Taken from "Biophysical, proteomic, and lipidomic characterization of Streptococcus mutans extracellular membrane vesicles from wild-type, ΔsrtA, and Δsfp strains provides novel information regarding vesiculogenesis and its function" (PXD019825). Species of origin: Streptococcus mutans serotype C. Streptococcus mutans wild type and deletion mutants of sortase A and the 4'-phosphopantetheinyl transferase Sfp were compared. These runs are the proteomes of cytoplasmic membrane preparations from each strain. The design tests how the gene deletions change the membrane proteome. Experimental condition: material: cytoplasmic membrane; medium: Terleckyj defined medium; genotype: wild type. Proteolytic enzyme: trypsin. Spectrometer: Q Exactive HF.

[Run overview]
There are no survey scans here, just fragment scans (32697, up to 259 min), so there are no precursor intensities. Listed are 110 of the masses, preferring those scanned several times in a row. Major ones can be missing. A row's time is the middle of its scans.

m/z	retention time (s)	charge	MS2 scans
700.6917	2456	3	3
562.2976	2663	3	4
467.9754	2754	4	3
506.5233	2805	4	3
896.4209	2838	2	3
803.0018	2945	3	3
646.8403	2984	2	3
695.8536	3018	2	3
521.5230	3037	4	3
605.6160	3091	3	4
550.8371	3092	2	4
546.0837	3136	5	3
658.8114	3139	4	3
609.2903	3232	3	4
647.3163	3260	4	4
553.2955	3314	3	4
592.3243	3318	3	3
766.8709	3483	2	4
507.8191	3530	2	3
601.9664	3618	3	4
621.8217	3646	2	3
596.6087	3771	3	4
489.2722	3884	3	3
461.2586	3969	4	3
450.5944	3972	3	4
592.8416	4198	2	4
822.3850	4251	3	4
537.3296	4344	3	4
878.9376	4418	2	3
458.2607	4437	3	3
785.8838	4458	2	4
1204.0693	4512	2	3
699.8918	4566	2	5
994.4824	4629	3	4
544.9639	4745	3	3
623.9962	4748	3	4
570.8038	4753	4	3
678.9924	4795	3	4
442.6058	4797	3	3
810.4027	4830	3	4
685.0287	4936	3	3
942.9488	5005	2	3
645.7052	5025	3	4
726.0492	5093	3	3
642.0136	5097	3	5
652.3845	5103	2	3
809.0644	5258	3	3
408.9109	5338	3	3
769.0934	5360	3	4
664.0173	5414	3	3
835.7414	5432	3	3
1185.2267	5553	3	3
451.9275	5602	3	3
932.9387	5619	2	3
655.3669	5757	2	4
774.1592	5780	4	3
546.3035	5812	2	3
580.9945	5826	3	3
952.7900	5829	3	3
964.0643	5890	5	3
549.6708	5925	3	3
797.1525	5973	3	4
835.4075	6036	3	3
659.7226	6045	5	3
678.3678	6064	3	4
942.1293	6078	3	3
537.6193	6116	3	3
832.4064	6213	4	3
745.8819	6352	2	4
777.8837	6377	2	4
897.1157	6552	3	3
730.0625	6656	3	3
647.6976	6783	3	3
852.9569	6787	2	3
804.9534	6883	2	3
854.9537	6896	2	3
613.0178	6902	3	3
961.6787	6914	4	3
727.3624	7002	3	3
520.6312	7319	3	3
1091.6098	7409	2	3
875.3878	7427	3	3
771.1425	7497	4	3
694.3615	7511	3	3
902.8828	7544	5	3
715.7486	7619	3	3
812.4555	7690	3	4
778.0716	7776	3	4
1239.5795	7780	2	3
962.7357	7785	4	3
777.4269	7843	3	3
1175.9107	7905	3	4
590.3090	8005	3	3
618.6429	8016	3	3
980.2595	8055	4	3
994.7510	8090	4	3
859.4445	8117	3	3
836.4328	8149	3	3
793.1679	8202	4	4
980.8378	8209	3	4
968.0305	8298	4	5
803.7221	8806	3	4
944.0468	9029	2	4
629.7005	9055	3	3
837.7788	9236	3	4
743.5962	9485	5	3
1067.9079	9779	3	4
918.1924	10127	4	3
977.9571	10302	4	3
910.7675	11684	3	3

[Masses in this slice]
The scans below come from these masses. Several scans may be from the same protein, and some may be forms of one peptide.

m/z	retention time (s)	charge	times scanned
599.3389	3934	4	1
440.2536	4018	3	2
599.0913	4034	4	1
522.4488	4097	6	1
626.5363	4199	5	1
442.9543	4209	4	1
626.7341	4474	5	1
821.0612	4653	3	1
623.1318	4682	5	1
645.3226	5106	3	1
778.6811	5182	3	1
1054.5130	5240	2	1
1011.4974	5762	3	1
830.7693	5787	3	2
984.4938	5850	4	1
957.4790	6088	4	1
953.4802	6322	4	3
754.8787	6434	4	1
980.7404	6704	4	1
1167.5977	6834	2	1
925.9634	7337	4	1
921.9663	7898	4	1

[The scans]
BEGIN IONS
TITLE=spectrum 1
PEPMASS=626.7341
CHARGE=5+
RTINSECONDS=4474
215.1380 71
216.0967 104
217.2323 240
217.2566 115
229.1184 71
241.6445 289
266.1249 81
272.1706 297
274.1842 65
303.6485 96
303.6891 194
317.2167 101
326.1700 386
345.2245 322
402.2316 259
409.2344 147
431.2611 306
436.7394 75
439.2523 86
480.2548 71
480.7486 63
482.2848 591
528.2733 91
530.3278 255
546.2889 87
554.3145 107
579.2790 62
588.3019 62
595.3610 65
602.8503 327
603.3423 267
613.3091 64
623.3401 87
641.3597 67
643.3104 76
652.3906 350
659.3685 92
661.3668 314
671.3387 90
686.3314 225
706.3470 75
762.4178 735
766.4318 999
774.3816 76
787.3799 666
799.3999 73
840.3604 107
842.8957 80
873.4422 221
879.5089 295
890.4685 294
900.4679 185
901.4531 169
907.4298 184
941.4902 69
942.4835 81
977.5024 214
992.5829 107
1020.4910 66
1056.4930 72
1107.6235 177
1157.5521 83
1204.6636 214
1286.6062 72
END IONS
Annotation:
ion	m/z
y2+ +VR	274.1842
y3+ +A	345.2245
y4+ +H	482.2848
y4++	241.6445
y5+ +I	595.3610
y6+ +G	652.3906
y7+ +N	766.4318
y8+ +I	879.5089
y9+ +L	992.5829
y10+ +D	1107.6235
y10++	554.3145
y11+ +P	1204.6636
y11++	602.8503
y11+++	402.2316
b9+	907.4298
b10+ +I	1020.4910
b11+ +H	1157.5521
b11++	579.2790
b12++ +Q	643.3104
b16++	842.8957
parent-NH3^5	623.3401
int(LPD)	326.1700
int(LPDL)	439.2523
int(PNTSK)	528.2733
int(PNTSKL)	641.3597
Putative peptide: TN[Deamidated]GDGYKGLIHQPNTSKLPDLINGIHAVR (confidence 0.60)
From: Phospho-2-dehydro-3-deoxyheptonate aldolase (aroG, Q8DSF2), if the peptide is right

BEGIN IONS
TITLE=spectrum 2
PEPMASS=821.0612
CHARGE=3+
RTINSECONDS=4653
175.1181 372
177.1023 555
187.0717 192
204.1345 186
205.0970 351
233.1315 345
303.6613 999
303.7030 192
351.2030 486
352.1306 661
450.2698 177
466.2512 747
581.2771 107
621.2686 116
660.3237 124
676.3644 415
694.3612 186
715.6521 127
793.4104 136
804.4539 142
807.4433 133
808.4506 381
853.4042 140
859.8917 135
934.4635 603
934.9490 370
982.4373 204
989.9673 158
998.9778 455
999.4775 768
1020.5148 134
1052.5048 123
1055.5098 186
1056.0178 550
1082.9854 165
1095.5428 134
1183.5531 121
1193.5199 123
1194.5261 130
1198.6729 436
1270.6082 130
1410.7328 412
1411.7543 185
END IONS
Annotation:
ion	m/z
y2+ +GK	204.1345
y3+ +F	351.2030
y4+ +V	450.2698
y6+ +PE	676.3644
y7+ +K	804.4539
y16++	934.4635
y17++ +E	998.9778
y18++ +I	1055.5098
b2+ +GF	205.0970
b3+ +M[Oxidation]	352.1306
y17-H2O++	989.9673
b11-CH4SO+	1194.5261
a2+	177.1023
y17++ isotope	999.4775
Putative peptide: GFM[Oxidation]IESYLEDGRQDKPEVFGK (confidence 0.90)
From: Phospho-2-dehydro-3-deoxyheptonate aldolase (aroG, Q8DSF2)

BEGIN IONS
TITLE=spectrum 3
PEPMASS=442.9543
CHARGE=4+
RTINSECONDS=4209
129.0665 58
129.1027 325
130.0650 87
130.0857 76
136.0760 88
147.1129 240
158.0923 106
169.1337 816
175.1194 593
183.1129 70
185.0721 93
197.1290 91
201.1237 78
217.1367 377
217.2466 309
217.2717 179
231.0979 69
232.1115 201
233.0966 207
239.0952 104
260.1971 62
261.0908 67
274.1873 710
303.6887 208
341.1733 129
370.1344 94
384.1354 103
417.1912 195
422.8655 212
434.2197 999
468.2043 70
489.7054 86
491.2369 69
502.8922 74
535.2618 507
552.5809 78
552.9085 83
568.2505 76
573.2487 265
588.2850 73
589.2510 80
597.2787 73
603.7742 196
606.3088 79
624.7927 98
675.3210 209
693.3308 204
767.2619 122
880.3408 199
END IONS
Annotation: -
Putative peptide: no peptide assigned

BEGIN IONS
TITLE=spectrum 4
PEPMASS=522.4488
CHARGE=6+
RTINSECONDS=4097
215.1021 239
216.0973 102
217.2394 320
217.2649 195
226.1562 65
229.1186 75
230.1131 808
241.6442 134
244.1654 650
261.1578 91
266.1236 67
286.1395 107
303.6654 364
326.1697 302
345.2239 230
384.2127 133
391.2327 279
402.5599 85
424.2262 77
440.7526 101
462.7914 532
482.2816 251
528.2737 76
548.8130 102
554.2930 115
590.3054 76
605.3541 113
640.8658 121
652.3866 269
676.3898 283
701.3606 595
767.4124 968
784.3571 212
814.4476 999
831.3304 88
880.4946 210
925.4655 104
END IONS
Annotation:
ion	m/z
y3+ +AVR	345.2239
y4+ +H	482.2816
y4++	241.6442
y6+ +GI	652.3866
y7+ +N[Deamidated]	767.4124
y7++	384.2127
y8+ +I	880.4946
y8++	440.7526
y11+++ +PDL	402.5599
b2+ +TN	216.0973
int(IN[Deamidated]G)	286.1395
int(LPD)	326.1697
int(PNTSK)	528.2737
Putative peptide: TNGDGYKGLIHQPNTSKLPDLIN[Deamidated]GIHAVR (confidence 0.90)
From: Phospho-2-dehydro-3-deoxyheptonate aldolase (aroG, Q8DSF2)

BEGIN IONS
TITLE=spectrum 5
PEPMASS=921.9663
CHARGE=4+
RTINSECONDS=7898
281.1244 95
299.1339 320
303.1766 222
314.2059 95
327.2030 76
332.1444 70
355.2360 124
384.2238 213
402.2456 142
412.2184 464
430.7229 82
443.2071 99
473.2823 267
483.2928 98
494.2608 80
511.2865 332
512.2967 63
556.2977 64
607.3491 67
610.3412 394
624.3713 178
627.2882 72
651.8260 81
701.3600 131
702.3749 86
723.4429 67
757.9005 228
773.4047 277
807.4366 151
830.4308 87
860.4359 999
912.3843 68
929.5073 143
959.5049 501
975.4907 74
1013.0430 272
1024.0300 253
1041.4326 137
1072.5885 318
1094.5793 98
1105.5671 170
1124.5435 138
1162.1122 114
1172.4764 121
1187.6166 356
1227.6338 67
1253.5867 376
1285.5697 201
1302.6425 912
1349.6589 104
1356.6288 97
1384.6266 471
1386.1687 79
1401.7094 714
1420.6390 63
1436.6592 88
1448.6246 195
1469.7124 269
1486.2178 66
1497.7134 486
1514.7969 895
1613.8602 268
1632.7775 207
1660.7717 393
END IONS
Annotation:
ion	m/z
y3+ +GAR	303.1766
y4+ +V	402.2456
y5+ +A	473.2823
y6+ +H	610.3412
y7+ +Y	773.4047
y8+ +S	860.4359
y8++	430.7229
y9+ +V	959.5049
y10+ +L	1072.5885
y11+ +D	1187.6166
y12+ +D	1302.6425
y12++	651.8260
y13+ +V	1401.7094
y13++	701.3600
y14+ +L	1514.7969
y14++	757.9005
y15+ +V	1613.8602
y15++	807.4366
y19++	1013.0430
y20++ +Y	1094.5793
y24++	1349.6589
y27++ +TTA	1486.2178
y31+++	1124.5435
b3+ +VIT	314.2059
b12+	1253.5867
b13+ +M	1384.6266
b14+ +L	1497.7134
b15+ +Y	1660.7717
a13+	1356.6288
a14+	1469.7124
a15+	1632.7775
int(PSN-H2O)	281.1244
int(PSN)	299.1339
int(NLV)	327.2030
int(TET)	332.1444
int(PSNL)	412.2184
int(PSNLV)	511.2865
int(PSNLVL)	624.3713
Putative peptide: VITETGLTTADEMLYPSNLVLVDDLVSYHAVGAR, carrying a sodium ion in place of a proton (+21.982 Da) at an undetermined site (confidence 0.90)
From: Phospho-2-dehydro-3-deoxyheptonate aldolase (aroG, Q8DSF2)

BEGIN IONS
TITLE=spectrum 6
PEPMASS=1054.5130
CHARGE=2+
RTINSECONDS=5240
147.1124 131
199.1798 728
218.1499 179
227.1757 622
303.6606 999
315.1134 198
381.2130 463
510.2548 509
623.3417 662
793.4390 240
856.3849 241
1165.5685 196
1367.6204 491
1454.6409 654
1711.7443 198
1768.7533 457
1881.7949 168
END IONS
Annotation:
ion	m/z
y1+ +K	147.1124
y2+ +A	218.1499
y3+ +Y	381.2130
y4+ +E	510.2548
y5+ +L	623.3417
y7+ +AV	793.4390
y10+ +NEE	1165.5685
y12+ +SD	1367.6204
y13+ +S	1454.6409
y15+ +PC[Carbamidomethyl]	1711.7443
y15++	856.3849
y16+ +G	1768.7533
b2+ +LI	227.1757
a2+	199.1798
int(GPC[Carbamidomethyl])	315.1134
Putative peptide: LIIGPC[Carbamidomethyl]SSDNEEAVLEYAK (confidence 0.99)
From: Phospho-2-dehydro-3-deoxyheptonate aldolase (aroG, Q8DSF2)

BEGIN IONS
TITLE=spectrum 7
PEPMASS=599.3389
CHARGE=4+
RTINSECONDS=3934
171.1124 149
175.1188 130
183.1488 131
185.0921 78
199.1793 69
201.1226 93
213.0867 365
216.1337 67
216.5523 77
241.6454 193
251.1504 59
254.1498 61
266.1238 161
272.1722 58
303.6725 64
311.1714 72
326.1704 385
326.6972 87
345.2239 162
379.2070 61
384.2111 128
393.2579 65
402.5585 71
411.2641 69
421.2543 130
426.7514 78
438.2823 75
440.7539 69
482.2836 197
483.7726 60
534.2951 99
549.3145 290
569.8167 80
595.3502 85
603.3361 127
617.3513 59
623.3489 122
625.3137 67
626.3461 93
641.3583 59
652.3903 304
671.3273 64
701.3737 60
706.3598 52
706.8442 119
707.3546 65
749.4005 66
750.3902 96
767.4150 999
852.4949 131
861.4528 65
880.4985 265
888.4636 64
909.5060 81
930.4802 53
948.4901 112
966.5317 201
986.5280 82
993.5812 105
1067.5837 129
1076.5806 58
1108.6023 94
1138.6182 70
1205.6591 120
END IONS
Relative to scan 4, this peptide measures about 735.32 Da lighter. Recurring here: that scan's y4+, y4++, y6+, y7+, y7++, y8+, y8++ and y11+++.
Annotation:
ion	m/z
y1+ +R	175.1188
y3+ +AV	345.2239
y4+ +H	482.2836
y4++	241.6454
y6+ +GI	652.3903
y6++	326.6972
y7+ +N[Deamidated]	767.4150
y7++	384.2111
y8+ +I	880.4985
y8++	440.7539
y9+ +L	993.5812
y10+ +D	1108.6023
y11+ +P	1205.6591
y11++	603.3361
y11+++	402.5585
b2+ +GL	171.1124
b4+ +IH	421.2543
b5+ +Q	549.3145
b8+ +PNT	861.4528
b9+ +S	948.4901
b10+ +K	1076.5806
b13++ +LPD	701.3737
y7-NH3+	750.3902
b9-H2O+	930.4802
b14-NH3++	749.4005
a4+	393.2579
int(PD-CO)	185.0921
int(PD)	213.0867
int(SK)	216.1337
int(IH)	251.1504
int(HQ)	266.1238
int(LPD)	326.1704
int(IHQ)	379.2070
int(PNTSKL)	641.3583
Putative peptide: GLIHQPNTSKLPDLIN[Deamidated]GIHAVR (confidence 0.99)
From: Phospho-2-dehydro-3-deoxyheptonate aldolase (aroG, Q8DSF2)

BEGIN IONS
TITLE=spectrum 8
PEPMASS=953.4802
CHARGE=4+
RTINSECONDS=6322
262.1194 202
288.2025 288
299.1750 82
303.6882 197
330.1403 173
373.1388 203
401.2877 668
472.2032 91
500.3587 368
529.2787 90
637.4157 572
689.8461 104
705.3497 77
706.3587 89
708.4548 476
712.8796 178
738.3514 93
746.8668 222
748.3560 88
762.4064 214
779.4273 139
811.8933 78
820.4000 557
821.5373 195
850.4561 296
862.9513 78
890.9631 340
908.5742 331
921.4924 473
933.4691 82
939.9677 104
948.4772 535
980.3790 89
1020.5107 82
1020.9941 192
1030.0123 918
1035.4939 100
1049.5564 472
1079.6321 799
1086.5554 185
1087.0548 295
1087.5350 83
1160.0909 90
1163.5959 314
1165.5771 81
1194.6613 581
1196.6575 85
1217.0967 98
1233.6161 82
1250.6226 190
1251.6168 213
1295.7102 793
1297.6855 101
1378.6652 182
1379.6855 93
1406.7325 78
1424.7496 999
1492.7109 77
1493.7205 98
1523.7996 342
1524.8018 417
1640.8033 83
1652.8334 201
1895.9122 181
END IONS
Annotation:
ion	m/z
y2+ +LR	288.2025
y3+ +I	401.2877
y4+ +V	500.3587
y5+ +H	637.4157
y6+ +A	708.4548
y7+ +L	821.5373
y8+ +S	908.5742
y10+ +GN	1079.6321
y11+ +D	1194.6613
y12+ +T	1295.7102
y13+ +E	1424.7496
y13++	712.8796
y14+ +V	1523.7996
y14++	762.4064
y15+ +E	1652.8334
y17++ +GA	890.9631
y18+ +N[Deamidated]	1895.9122
y18++	948.4772
y19++ +Y	1030.0123
y20++ +I	1086.5554
y21++ +F	1160.0909
y22++ +N	1217.0967
b5+	529.2787
b7+ +LH	779.4273
b8+ +A	850.4561
b9+ +A	921.4924
b10+ +Q	1049.5564
b11+ +N	1163.5959
b12+ +S	1250.6226
b13+ +Q	1378.6652
b13++	689.8461
b14+ +N	1492.7109
b14++	746.8668
b15++ +F	820.4000
y13-H2O+	1406.7325
y18-NH3++	939.9677
y19-H2O++	1020.9941
b12-NH3+	1233.6161
b14-NH3++	738.3514
b15-NH3++	811.8933
b19-H2O++	1035.4939
int(NF)	262.1194
int(QNS)	330.1403
y20++ isotope	1087.0548
b12+ isotope	1251.6168
b14+ isotope	1493.7205
y14+ isotope	1524.8018
Putative peptide: VMLNALHAAQNSQNFIYN[Deamidated]GAEVETDGNSLAHVILR (confidence 0.98)
From: Phospho-2-dehydro-3-deoxyheptonate aldolase (aroG, Q8DSF2)

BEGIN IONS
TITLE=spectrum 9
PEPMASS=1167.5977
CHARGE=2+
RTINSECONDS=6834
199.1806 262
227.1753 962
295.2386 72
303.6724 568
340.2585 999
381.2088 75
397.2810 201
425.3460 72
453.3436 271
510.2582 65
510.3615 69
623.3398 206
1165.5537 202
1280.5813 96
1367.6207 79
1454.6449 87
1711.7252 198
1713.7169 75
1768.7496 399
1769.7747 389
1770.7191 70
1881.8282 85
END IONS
Relative to scan 6, the neutral mass is about 226.17 Da heavier. The peaks in common include scan 6's y3+, y4+, y5+, y10+, y12+, y13+, y15+ and y16+.
Annotation:
ion	m/z
y3+ +YAK	381.2088
y4+ +E	510.2582
y5+ +L	623.3398
y10+	1165.5537
y11+ +D	1280.5813
y12+ +S	1367.6207
y13+ +S	1454.6449
y15+ +PC[Carbamidomethyl]	1711.7252
y16+ +G	1768.7496
y17+ +I	1881.8282
b2+ +LL	227.1753
b3+ +L	340.2585
b4+ +I	453.3436
a2+	199.1806
a4+	425.3460
Putative peptide: LLLIIGPC[Carbamidomethyl]SSDNEEAVLEYAK (confidence 0.99)
From: Phospho-2-dehydro-3-deoxyheptonate aldolase (aroG, Q8DSF2)

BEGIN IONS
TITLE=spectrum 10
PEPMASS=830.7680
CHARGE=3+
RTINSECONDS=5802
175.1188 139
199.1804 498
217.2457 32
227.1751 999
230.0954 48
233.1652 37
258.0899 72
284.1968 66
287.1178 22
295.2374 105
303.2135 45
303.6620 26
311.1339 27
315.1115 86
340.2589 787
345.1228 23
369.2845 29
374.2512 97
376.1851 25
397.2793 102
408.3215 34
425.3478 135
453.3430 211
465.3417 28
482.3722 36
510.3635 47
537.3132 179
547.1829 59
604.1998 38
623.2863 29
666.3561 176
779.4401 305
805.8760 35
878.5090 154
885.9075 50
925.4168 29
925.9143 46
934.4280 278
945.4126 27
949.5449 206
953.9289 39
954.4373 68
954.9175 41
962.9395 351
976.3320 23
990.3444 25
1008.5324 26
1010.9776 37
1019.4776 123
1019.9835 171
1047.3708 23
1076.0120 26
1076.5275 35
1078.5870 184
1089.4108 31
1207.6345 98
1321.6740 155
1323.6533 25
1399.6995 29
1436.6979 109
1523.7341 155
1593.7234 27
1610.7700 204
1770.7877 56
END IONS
Relative to scan 9, the neutral mass is about 156.10 Da heavier. Shared peaks include scan 9's b2+, b3+ and b4+. Shifted by that mass: that scan's y3+ to 537.3132 (y4+ here), y4+ to 666.3561 (y5+ here), y5+ to 779.4401 (y6+ here), y10+ to 1321.6740 (y11+ here), y11+ to 1436.6979 (y12+ here).
Annotation:
ion	m/z
y1+ +R	175.1188
y2+ +K	303.2135
y3+ +A	374.2512
y4+ +Y	537.3132
y5+ +E	666.3561
y6+ +L	779.4401
y7+ +V	878.5090
y8+ +A	949.5449
y9+ +E	1078.5870
y10+ +E	1207.6345
y11+ +N	1321.6740
y12+ +D	1436.6979
y13+ +S	1523.7341
y14+ +S	1610.7700
y15+ +C[Carbamidomethyl]	1770.7877
y15++	885.9075
y16++ +P	934.4280
y17++ +G	962.9395
y18++ +I	1019.4776
y19++ +I	1076.0120
b2+ +LL	227.1751
b3+ +L	340.2589
b4+ +I	453.3430
y14-NH3+	1593.7234
y16-H2O++	925.4168
y16-NH3++	925.9143
y17-H2O++	953.9289
a2+	199.1804
a4+	425.3478
int(PC[Carbamidomethyl]-CO)	230.0954
int(PC[Carbamidomethyl])	258.0899
int(IIG)	284.1968
int(GPC[Carbamidomethyl])	315.1115
int(PC[Carbamidomethyl]S)	345.1228
int(LIIG)	397.2793
int(PC[Carbamidomethyl]SSD)	547.1829
y17-H2O++ isotope	954.4373
y18++ isotope	1019.9835
Putative peptide: LLLIIGPC[Carbamidomethyl]SSDNEEAVLEYAKR (confidence 0.99)
From: Phospho-2-dehydro-3-deoxyheptonate aldolase (aroG, Q8DSF2)

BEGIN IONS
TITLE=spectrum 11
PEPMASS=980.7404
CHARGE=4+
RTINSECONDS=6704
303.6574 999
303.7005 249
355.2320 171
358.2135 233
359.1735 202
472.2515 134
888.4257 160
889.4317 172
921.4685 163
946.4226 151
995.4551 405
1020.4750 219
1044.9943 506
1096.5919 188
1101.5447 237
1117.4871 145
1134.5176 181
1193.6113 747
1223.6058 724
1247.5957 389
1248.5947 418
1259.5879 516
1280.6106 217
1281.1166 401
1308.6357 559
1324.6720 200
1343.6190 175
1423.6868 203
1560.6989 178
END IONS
Annotation:
ion	m/z
y7+	921.4685
y10+ +SGK	1193.6113
y11+ +N[Deamidated]	1308.6357
y12+ +D	1423.6868
y13+ +H	1560.6989
y15++ +TN	888.4257
y17++ +VD	995.4551
y18++ +V	1044.9943
y19++ +I	1101.5447
y21++ +PF	1223.6058
y22++ +N	1280.6106
b3+ +LIQ	355.2320
b7+	889.4317
b8+ +M	1020.4750
b9+ +N	1134.5176
b10+ +L	1247.5957
b9-NH3+	1117.4871
int(MNL)	359.1735
int(INPF)	472.2515
b10+ isotope	1248.5947
y22++ isotope	1281.1166
Putative peptide: LIQQYENMNLINPFIVVDTNHDN[Deamidated]SGKNYLEQVR (confidence 0.85)
From: Phospho-2-dehydro-3-deoxyheptonate aldolase (aroG, Q8DSF2)

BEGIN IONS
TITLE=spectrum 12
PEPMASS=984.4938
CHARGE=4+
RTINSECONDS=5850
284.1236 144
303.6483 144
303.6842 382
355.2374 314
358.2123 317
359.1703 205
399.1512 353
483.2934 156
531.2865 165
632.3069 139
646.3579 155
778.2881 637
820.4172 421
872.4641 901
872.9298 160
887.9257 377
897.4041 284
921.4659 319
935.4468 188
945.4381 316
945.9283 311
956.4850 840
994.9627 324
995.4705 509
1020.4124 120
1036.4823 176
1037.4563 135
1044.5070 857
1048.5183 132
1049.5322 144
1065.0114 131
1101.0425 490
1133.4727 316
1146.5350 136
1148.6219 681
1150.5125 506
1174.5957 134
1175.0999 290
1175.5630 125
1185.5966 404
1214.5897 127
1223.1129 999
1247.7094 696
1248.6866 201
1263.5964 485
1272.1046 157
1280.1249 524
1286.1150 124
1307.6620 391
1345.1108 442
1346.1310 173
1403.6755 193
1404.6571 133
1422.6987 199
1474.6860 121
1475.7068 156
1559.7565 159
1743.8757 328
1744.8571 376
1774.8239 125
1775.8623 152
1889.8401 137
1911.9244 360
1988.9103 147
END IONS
Annotation:
ion	m/z
y4+	531.2865
y7+ +NYL	921.4659
y11+	1307.6620
y12+ +D	1422.6987
y13+ +H	1559.7565
y15+ +TN	1774.8239
y15++	887.9257
y16+ +D	1889.8401
y16++	945.4381
y17+ +V	1988.9103
y17++	994.9627
y18++ +V	1044.5070
y19++ +I	1101.0425
y20++ +F	1174.5957
y21++ +P	1223.1129
y22++ +N	1280.1249
b3+ +LIQ	355.2374
b4+ +Q	483.2934
b5+ +Y	646.3579
b8+ +ENM[Oxidation]	1036.4823
b9+ +N	1150.5125
b10+ +L	1263.5964
y21-NH3++	1214.5897
b9-NH3+	1133.4727
int(PFI)	358.2123
int(NPF)	359.1703
y17++ isotope	995.4705
y20++ isotope	1175.0999
Putative peptide: LIQQYENM[Oxidation]NLINPFIVVDTNHDNSGKNYLEQVR (confidence 0.99)
From: Phospho-2-dehydro-3-deoxyheptonate aldolase (aroG, Q8DSF2)

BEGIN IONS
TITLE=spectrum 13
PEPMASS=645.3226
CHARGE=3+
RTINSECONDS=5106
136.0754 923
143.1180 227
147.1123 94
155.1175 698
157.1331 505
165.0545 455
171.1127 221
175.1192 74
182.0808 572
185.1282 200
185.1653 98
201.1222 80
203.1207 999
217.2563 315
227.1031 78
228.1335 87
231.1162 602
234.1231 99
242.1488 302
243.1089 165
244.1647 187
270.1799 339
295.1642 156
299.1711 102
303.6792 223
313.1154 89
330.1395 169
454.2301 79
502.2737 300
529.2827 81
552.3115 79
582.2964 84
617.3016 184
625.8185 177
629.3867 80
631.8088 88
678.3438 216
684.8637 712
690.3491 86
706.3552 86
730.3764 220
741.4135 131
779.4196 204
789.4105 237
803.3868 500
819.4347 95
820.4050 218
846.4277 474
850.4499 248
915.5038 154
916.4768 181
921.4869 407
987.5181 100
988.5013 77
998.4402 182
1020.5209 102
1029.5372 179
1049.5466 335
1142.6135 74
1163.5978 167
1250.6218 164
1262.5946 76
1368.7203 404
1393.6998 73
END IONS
Compared with scan 8, the neutral mass is about 1876.95 Da lighter. Shared peaks include that scan's b5+, b7+, b8+, b9+, b10+, b11+, b12+ and b15++.
Annotation:
ion	m/z
y1+ +Y	182.0808
y2+ +I	295.1642
b2+ +VM	231.1162
b5+ +LNA	529.2827
b7+ +LH	779.4196
b8+ +A	850.4499
b9+ +A	921.4869
b10+ +Q	1049.5466
b11+ +N	1163.5978
b11++	582.2964
b12+ +S	1250.6218
b12++	625.8185
b15++ +QNF	820.4050
b12-NH3++	617.3016
a2+	203.1207
int(LNA)	299.1711
int(QNS)	330.1395
imm. Y	136.0754
Putative peptide: VMLNALHAAQNSQNFIY (confidence 0.99)
From: Phospho-2-dehydro-3-deoxyheptonate aldolase (aroG, Q8DSF2)

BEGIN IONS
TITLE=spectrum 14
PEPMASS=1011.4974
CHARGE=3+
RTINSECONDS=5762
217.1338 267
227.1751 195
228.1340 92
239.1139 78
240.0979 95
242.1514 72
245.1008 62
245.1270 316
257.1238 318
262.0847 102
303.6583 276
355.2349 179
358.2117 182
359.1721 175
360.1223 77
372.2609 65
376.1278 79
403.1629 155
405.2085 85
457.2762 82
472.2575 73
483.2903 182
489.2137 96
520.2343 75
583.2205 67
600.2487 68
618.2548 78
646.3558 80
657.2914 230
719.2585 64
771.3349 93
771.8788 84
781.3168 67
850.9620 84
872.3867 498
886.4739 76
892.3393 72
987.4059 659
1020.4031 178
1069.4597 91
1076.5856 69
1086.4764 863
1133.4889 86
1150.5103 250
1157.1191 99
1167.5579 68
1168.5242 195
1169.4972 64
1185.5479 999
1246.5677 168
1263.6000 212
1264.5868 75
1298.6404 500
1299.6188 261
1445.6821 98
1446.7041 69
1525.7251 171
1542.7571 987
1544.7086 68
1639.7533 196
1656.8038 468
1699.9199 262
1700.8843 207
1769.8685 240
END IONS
Against scan 12, this peptide measures about 902.48 Da lighter. Shared peaks include that scan's b3+, b4+, b5+, b9+ and b10+. Shifted by that mass, divided by the ion's charge: scan 12's y12+ to 520.2343 (y5+ here), y13+ to 657.2914 (y6+ here), y21++ to 771.8788 (y14++ here).
Annotation:
ion	m/z
y4+	405.2085
y5+ +D	520.2343
y6+ +H	657.2914
y7+ +N	771.3349
y8+ +T	872.3867
y9+ +D	987.4059
y10+ +V	1086.4764
y11+ +V	1185.5479
y12+ +I	1298.6404
y13+ +F	1445.6821
y14+ +P	1542.7571
y14++	771.8788
y15+ +N	1656.8038
y16+ +I	1769.8685
b2+ +LI	227.1751
b3+ +Q	355.2349
b4+ +Q	483.2903
b5+ +Y	646.3558
b9+	1150.5103
b10+ +L	1263.6000
y10-NH3+	1069.4597
y11-NH3+	1168.5242
y14-NH3+	1525.7251
y15-NH3+	1639.7533
b9-NH3+	1133.4889
b10-NH3+	1246.5677
int(PF-CO)	217.1338
int(NL)	228.1340
int(IQ)	242.1514
int(PF)	245.1270
int(QQ)	257.1238
int(NM[Oxidation])	262.0847
int(PFI)	358.2117
int(NPF)	359.1721
int(NM[Oxidation]N)	376.1278
int(PFIV)	457.2762
int(INPF)	472.2575
int(NM[Oxidation]NL)	489.2137
Putative peptide: LIQQYENM[Oxidation]NLINPFIVVDTNHDNSGK (confidence 0.99)
From: Phospho-2-dehydro-3-deoxyheptonate aldolase (aroG, Q8DSF2)

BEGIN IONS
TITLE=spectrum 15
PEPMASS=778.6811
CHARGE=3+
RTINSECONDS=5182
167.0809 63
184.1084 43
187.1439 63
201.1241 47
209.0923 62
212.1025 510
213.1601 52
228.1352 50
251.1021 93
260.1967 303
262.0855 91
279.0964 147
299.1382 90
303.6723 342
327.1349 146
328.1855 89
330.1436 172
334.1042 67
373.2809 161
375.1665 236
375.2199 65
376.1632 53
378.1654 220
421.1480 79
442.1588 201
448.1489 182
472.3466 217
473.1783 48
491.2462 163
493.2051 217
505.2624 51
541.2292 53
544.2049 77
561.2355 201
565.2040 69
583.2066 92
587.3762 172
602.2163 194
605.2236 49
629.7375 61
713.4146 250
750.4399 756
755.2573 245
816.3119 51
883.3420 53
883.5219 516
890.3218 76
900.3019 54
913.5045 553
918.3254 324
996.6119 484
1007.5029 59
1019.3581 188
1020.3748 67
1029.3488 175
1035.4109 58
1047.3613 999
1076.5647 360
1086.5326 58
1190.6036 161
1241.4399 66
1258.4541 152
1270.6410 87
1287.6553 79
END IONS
Annotation:
ion	m/z
y2+ +LK	260.1967
y3+ +L	373.2809
y3++	187.1439
y4+ +V	472.3466
y5+ +D	587.3762
y6+ +Y	750.4399
y7+ +Y	913.5045
y8+ +Y	1076.5647
y9+ +N	1190.6036
y10+ +P	1287.6553
b6+	583.2066
b8+ +GD	755.2573
b9+ +Y	918.3254
b10+ +E	1047.3613
b12+ +PN	1258.4541
b12++	629.7375
y10-NH3+	1270.6410
b6-H2O+	565.2040
b9-H2O+	900.3019
b10-H2O+	1029.3488
b12-NH3+	1241.4399
a9+	890.3218
int(PN-CO)	184.1084
int(PN)	212.1025
int(VL)	213.1601
int(DY-CO)	251.1021
int(DY)	279.0964
int(YY-CO)	299.1382
int(YY)	327.1349
int(DVL)	328.1855
int(PNY)	375.1665
int(YDV)	378.1654
int(YYD)	442.1588
int(HGDY)	473.1783
int(YDVL)	491.2462
int(YYDV)	541.2292
int(YYYD)	605.2236
Putative peptide: GGSN[Deamidated]EHGDYEPNYYYDVLLK (confidence 0.90)
From: Phospho-2-dehydro-3-deoxyheptonate aldolase (aroG, Q8DSF2)

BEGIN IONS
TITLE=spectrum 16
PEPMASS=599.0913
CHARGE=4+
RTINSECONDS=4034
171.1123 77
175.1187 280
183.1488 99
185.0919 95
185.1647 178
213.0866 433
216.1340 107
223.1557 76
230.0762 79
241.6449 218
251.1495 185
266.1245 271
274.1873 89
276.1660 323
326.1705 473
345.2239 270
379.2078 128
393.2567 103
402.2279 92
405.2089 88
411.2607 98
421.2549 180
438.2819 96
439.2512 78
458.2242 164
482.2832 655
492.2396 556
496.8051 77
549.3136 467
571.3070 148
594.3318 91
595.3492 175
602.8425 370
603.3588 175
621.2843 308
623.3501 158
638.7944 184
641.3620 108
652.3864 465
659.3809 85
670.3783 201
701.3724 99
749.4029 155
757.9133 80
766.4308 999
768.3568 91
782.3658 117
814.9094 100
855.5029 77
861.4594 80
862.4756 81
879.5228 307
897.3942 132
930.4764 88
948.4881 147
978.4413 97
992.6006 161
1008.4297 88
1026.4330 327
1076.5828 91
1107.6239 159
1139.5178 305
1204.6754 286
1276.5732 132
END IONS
Against scan 7, the neutral mass is about 0.99 Da lighter. Recurring here: scan 7's b9+, b10+, b13++, y1+, y3+, y4+, y4++ and y6+. Shifted by that mass: scan 7's y7+ to 766.4308, y8+ to 879.5228, y9+ to 992.6006, y10+ to 1107.6239, y11+ to 1204.6754.
Annotation:
ion	m/z
y1+ +R	175.1187
y2+ +V	274.1873
y3+ +A	345.2239
y4+ +H	482.2832
y4++	241.6449
y6+ +GI	652.3864
y7+ +N	766.4308
y8+ +I	879.5228
y9+ +L	992.6006
y9++	496.8051
y10+ +D	1107.6239
y11+ +P	1204.6754
y11++	602.8425
y11+++	402.2279
y12++ +L	659.3809
b2+ +GL	171.1123
b4+ +IH	421.2549
b5+ +Q	549.3136
b8+ +PNT	861.4594
b9+ +S	948.4881
b10+ +K	1076.5828
b13++ +LPD	701.3724
b14++ +L	757.9133
y7-NH3+	749.4029
y11-NH3++	594.3318
b9-H2O+	930.4764
int(PD-CO)	185.0919
int(PD)	213.0866
int(SK)	216.1340
int(IH-CO)	223.1557
int(IH)	251.1495
int(HQ)	266.1245
int(LPD)	326.1705
int(IHQ)	379.2078
int(LPDL)	439.2512
int(PNTSKL)	641.3620
Putative peptide: GLIHQPNTSKLPDLINGIHAVR (confidence 0.99)
From: Phospho-2-dehydro-3-deoxyheptonate aldolase (aroG, Q8DSF2)
Further peaks fit a co-eluting peptide: LVKDDVYTSVHLEEFESETR [z=4] - y2+ 276.1660, y3+ 405.2089, y4+ 492.2396, b5+ 571.3070, y5+ 621.2843, b6+ 670.3783, y7+ 897.3942, y8+ 1026.4330, y9+ 1139.5178, y10+ 1276.5732

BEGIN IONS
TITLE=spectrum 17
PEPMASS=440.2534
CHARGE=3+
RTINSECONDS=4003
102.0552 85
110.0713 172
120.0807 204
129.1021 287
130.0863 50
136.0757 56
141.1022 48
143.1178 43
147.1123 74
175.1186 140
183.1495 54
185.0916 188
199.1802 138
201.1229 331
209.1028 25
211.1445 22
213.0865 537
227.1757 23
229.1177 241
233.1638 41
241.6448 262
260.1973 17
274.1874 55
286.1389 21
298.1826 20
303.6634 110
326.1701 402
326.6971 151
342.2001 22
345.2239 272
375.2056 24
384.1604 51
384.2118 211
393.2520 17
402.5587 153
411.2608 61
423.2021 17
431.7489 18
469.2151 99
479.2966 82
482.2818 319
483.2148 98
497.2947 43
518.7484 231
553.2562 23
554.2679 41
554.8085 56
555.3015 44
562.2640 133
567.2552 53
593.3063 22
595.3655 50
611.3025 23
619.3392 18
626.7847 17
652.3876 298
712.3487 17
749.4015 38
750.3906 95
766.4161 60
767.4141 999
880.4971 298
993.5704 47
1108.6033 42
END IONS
Against scan 7, the neutral mass is about 1075.59 Da lighter. The peaks in common include scan 7's y4++, y6+, y6++, y7+, y7++, y8+, y10+ and y11+++.
Annotation:
ion	m/z
y1+ +R	175.1186
y2+ +V	274.1874
y3+ +A	345.2239
y4+ +H	482.2818
y4++	241.6448
y5+ +I	595.3655
y6+ +G	652.3876
y6++	326.6971
y7+ +N[Deamidated]	767.4141
y7++	384.2118
y8+ +I	880.4971
y9++ +L	497.2947
y10+ +D	1108.6033
y10++	554.8085
y11+++ +P	402.5587
b2+ +LP	211.1445
b3+ +D	326.1701
y7-NH3+	750.3906
a2+	183.1495
int(PD-CO)	185.0916
int(LI-CO)	199.1802
int(DL-CO)	201.1229
int(HA)	209.1028
int(PD)	213.0865
int(LI)	227.1757
int(DL)	229.1177
int(IN[Deamidated]G)	286.1389
int(DLI)	342.2001
int(PDLIN[Deamidated]G)	611.3025
imm. H	110.0713
Putative peptide: LPDLIN[Deamidated]GIHAVR (confidence 0.99)
From: Phospho-2-dehydro-3-deoxyheptonate aldolase (aroG, Q8DSF2)

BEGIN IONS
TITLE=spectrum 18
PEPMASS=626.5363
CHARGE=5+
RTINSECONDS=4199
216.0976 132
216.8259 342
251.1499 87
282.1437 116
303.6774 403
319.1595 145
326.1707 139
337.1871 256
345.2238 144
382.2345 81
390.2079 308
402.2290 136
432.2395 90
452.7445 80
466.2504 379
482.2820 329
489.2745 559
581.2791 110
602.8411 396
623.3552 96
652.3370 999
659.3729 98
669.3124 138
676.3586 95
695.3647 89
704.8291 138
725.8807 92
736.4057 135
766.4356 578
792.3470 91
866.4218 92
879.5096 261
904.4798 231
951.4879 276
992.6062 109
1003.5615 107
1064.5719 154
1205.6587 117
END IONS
Against scan 4, this peptide measures about 1.00 Da lighter. Recurring here: scan 4's b2+, y3+ and y4+. Shifted by that mass, divided by the ion's charge: that scan's y8+ to 879.5096, y11+++ to 402.2290.
Annotation:
ion	m/z
y3+ +AVR	345.2238
y4+ +H	482.2820
y7+ +NGI	766.4356
y8+ +I	879.5096
y9+ +L	992.6062
y11++ +PD	602.8411
y11+++	402.2290
y12++ +L	659.3729
b2+ +TN	216.0976
int(LPD)	326.1707
Putative peptide: TNGDGYKGLIHQPNTSKLPDLINGIHAVR (confidence 0.90)
From: Phospho-2-dehydro-3-deoxyheptonate aldolase (aroG, Q8DSF2)

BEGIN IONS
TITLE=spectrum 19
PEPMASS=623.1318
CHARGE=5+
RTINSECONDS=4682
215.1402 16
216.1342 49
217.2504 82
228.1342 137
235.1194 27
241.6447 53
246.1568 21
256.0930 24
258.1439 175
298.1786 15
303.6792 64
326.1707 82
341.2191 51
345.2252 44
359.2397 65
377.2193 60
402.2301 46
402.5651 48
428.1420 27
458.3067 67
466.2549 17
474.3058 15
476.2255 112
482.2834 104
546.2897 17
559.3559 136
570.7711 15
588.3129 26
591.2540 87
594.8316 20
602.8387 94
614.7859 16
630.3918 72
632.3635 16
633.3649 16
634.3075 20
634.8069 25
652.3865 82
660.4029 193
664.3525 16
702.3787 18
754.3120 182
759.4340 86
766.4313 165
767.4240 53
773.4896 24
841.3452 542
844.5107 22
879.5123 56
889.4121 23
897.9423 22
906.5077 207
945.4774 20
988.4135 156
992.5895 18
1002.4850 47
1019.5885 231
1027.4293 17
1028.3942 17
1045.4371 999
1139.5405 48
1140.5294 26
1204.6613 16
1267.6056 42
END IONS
Against scan 18, this peptide measures about 17.02 Da lighter. Recurring here: scan 18's y3+, y4+, y7+, y8+, y9+, y11++ and y11+++.
Annotation:
ion	m/z
y3+ +AVR	345.2252
y4+ +H	482.2834
y4++	241.6447
y6+ +GI	652.3865
y7+ +N	766.4313
y8+ +I	879.5123
y9+ +L	992.5895
y11+ +PD	1204.6613
y11++	602.8387
y11+++	402.2301
b3+ +TN[Ammonia-loss]G	256.0930
b5+ +DG	428.1420
b9+	889.4121
b10+ +I	1002.4850
b11+ +H	1139.5405
b12+ +Q	1267.6056
b12++	634.3075
b17++	897.9423
b18-H2O++	945.4774
y11+++ isotope	402.5651
b12++ isotope	634.8069
Putative peptide: TN[Ammonia-loss]GDGYKGLIHQPNTSKLPDLINGIHAVR (confidence 0.70)
From: Phospho-2-dehydro-3-deoxyheptonate aldolase (aroG, Q8DSF2), if the peptide is right

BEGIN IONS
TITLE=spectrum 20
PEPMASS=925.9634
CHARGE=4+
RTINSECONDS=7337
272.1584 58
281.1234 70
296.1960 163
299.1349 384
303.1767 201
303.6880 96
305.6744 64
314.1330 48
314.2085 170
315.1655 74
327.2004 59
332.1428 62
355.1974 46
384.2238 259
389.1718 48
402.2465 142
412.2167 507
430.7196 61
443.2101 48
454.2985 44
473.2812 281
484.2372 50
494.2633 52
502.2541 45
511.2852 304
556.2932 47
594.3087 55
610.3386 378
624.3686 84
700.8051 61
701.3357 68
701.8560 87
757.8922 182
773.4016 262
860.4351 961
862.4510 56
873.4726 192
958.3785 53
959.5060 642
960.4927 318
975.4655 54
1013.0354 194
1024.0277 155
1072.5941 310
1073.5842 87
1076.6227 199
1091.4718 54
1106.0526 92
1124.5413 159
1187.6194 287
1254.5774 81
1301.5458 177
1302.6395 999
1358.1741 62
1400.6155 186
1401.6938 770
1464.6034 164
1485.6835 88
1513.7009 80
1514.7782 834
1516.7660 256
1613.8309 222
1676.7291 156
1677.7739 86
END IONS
Relative to scan 5, this peptide measures about 15.99 Da heavier. Recurring here: scan 5's y9+, y10+, y11+, y12+, y13+, y14+, y14++ and y19++. Shifted by that mass: scan 5's b13+ to 1400.6155, b14+ to 1513.7009.
Annotation:
ion	m/z
y3+ +GAR	303.1767
y4+ +V	402.2465
y5+ +A	473.2812
y6+ +H	610.3386
y6++	305.6744
y7+ +Y	773.4016
y8+ +S	860.4351
y8++	430.7196
y9+ +V	959.5060
y10+ +L	1072.5941
y11+ +D	1187.6194
y11++	594.3087
y12+ +D	1302.6395
y13+ +V	1401.6938
y14+ +L	1514.7782
y14++	757.8922
y19++	1013.0354
b3+ +VIT	314.2085
b11+	1124.5413
b13+ +EM[Oxidation]	1400.6155
b14+ +L	1513.7009
y27-NH3++	1485.6835
b3-H2O+	296.1960
int(TGL)	272.1584
int(PSN-H2O)	281.1234
int(PSN)	299.1349
int(TET-H2O)	314.1330
int(SNL)	315.1655
int(NLV)	327.2004
int(TET)	332.1428
int(PSNL)	412.2167
int(LVDD)	443.2101
int(PSNLV)	511.2852
int(PSNLVL)	624.3686
Putative peptide: VITETGLTTADEM[Oxidation]LYPSNLVLVDDLVSYHAVGAR + a sodium ion in place of a proton (+21.982 Da) (site open) (confidence 0.90)
From: Phospho-2-dehydro-3-deoxyheptonate aldolase (aroG, Q8DSF2)

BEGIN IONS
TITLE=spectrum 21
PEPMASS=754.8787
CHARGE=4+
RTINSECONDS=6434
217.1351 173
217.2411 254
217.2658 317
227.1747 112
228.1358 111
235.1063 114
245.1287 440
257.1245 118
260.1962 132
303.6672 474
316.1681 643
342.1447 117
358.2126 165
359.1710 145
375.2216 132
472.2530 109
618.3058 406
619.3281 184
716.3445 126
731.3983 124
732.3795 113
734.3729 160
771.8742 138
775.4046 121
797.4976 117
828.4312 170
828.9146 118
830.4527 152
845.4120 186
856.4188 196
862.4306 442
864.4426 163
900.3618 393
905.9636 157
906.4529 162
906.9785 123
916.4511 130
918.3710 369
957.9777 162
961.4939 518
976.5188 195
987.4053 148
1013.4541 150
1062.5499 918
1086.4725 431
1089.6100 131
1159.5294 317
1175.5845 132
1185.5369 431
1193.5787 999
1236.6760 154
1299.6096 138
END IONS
Compared with scan 14, this peptide measures about 15.98 Da lighter. The peaks in common include scan 14's b2+, y9+, y10+, y11+ and y14++.
Annotation:
ion	m/z
y9+	987.4053
y10+ +V	1086.4725
y11+ +V	1185.5369
y14++ +PFI	771.8742
y15++ +N	828.9146
y22+++	845.4120
b2+ +LI	227.1747
b6+	775.4046
Putative peptide: LIQQYENMNLINPFIVVDTNHDNSGK (confidence 0.90)
From: Phospho-2-dehydro-3-deoxyheptonate aldolase (aroG, Q8DSF2)

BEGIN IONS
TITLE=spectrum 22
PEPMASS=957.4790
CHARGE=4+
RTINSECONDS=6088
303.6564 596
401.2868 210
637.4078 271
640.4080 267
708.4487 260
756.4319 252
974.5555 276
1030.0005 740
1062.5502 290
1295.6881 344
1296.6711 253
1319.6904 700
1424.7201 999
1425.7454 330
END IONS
Annotation:
ion	m/z
y3+ +ILR	401.2868
y5+ +HV	637.4078
y6+ +A	708.4487
y12+	1295.6881
y13+ +E	1424.7201
y19++	1030.0005
Putative peptide: VM[Oxidation]LNALHAAQNSQNFIYN[Deamidated]GAEVETDGNSLAHVILR (confidence 0.45) / VM[Oxidation]LNALHAAQNSQNFIYNGAEVETDGN[Deamidated]SLAHVILR (confidence 0.05)
From: Phospho-2-dehydro-3-deoxyheptonate aldolase (aroG, Q8DSF2), if the peptide is right

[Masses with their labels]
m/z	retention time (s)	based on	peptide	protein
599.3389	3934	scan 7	GLIHQPNTSKLPDLIN[Deamidated]GIHAVR	aroG
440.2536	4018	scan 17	LPDLIN[Deamidated]GIHAVR	aroG
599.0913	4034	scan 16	GLIHQPNTSKLPDLINGIHAVR	aroG
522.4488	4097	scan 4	TNGDGYKGLIHQPNTSKLPDLIN[Deamidated]GIHAVR	aroG
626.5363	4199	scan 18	TNGDGYKGLIHQPNTSKLPDLINGIHAVR	aroG
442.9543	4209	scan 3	unknown	-
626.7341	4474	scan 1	TN[Deamidated]GDGYKGLIHQPNTSKLPDLINGIHAVR (uncertain)	aroG, if the peptide is right
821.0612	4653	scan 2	GFM[Oxidation]IESYLEDGRQDKPEVFGK	aroG
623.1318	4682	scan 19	TN[Ammonia-loss]GDGYKGLIHQPNTSKLPDLINGIHAVR (uncertain)	aroG, if the peptide is right
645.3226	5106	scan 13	VMLNALHAAQNSQNFIY	aroG
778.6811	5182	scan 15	GGSN[Deamidated]EHGDYEPNYYYDVLLK	aroG
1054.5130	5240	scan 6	LIIGPC[Carbamidomethyl]SSDNEEAVLEYAK	aroG
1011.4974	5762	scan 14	LIQQYENM[Oxidation]NLINPFIVVDTNHDNSGK	aroG
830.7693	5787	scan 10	LLLIIGPC[Carbamidomethyl]SSDNEEAVLEYAKR	aroG
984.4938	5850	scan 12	LIQQYENM[Oxidation]NLINPFIVVDTNHDNSGKNYLEQVR	aroG
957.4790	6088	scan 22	VM[Oxidation]LNALHAAQNSQNFIYN[Deamidated]GAEVETDGNSLAHVILR (only a guess)	aroG, if the peptide is right
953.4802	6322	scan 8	VMLNALHAAQNSQNFIYN[Deamidated]GAEVETDGNSLAHVILR	aroG
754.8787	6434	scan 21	LIQQYENMNLINPFIVVDTNHDNSGK	aroG
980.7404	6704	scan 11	LIQQYENMNLINPFIVVDTNHDN[Deamidated]SGKNYLEQVR	aroG
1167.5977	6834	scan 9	LLLIIGPC[Carbamidomethyl]SSDNEEAVLEYAK	aroG
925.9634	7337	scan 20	VITETGLTTADEM[Oxidation]LYPSNLVLVDDLVSYHAVGAR plus a sodium ion in place of a proton (+21.982 Da), site not determined	aroG
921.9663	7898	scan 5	VITETGLTTADEMLYPSNLVLVDDLVSYHAVGAR + a sodium ion in place of a proton (+21.982 Da) (site open)	aroG

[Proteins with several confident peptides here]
- Scans 2, 4, 5, 6, 7, 8, 9, 10, 11, 12, 13, 14, 15, 16, 17, 18, 20 and 21: 13 peptides of Phospho-2-dehydro-3-deoxyheptonate aldolase (aroG, Q8DSF2). These scans cover residues 47-68, 93-121, 127-160, 190-277 and 298-318 of its 344 residues. Scans 1, 19 and 22 may belong here too.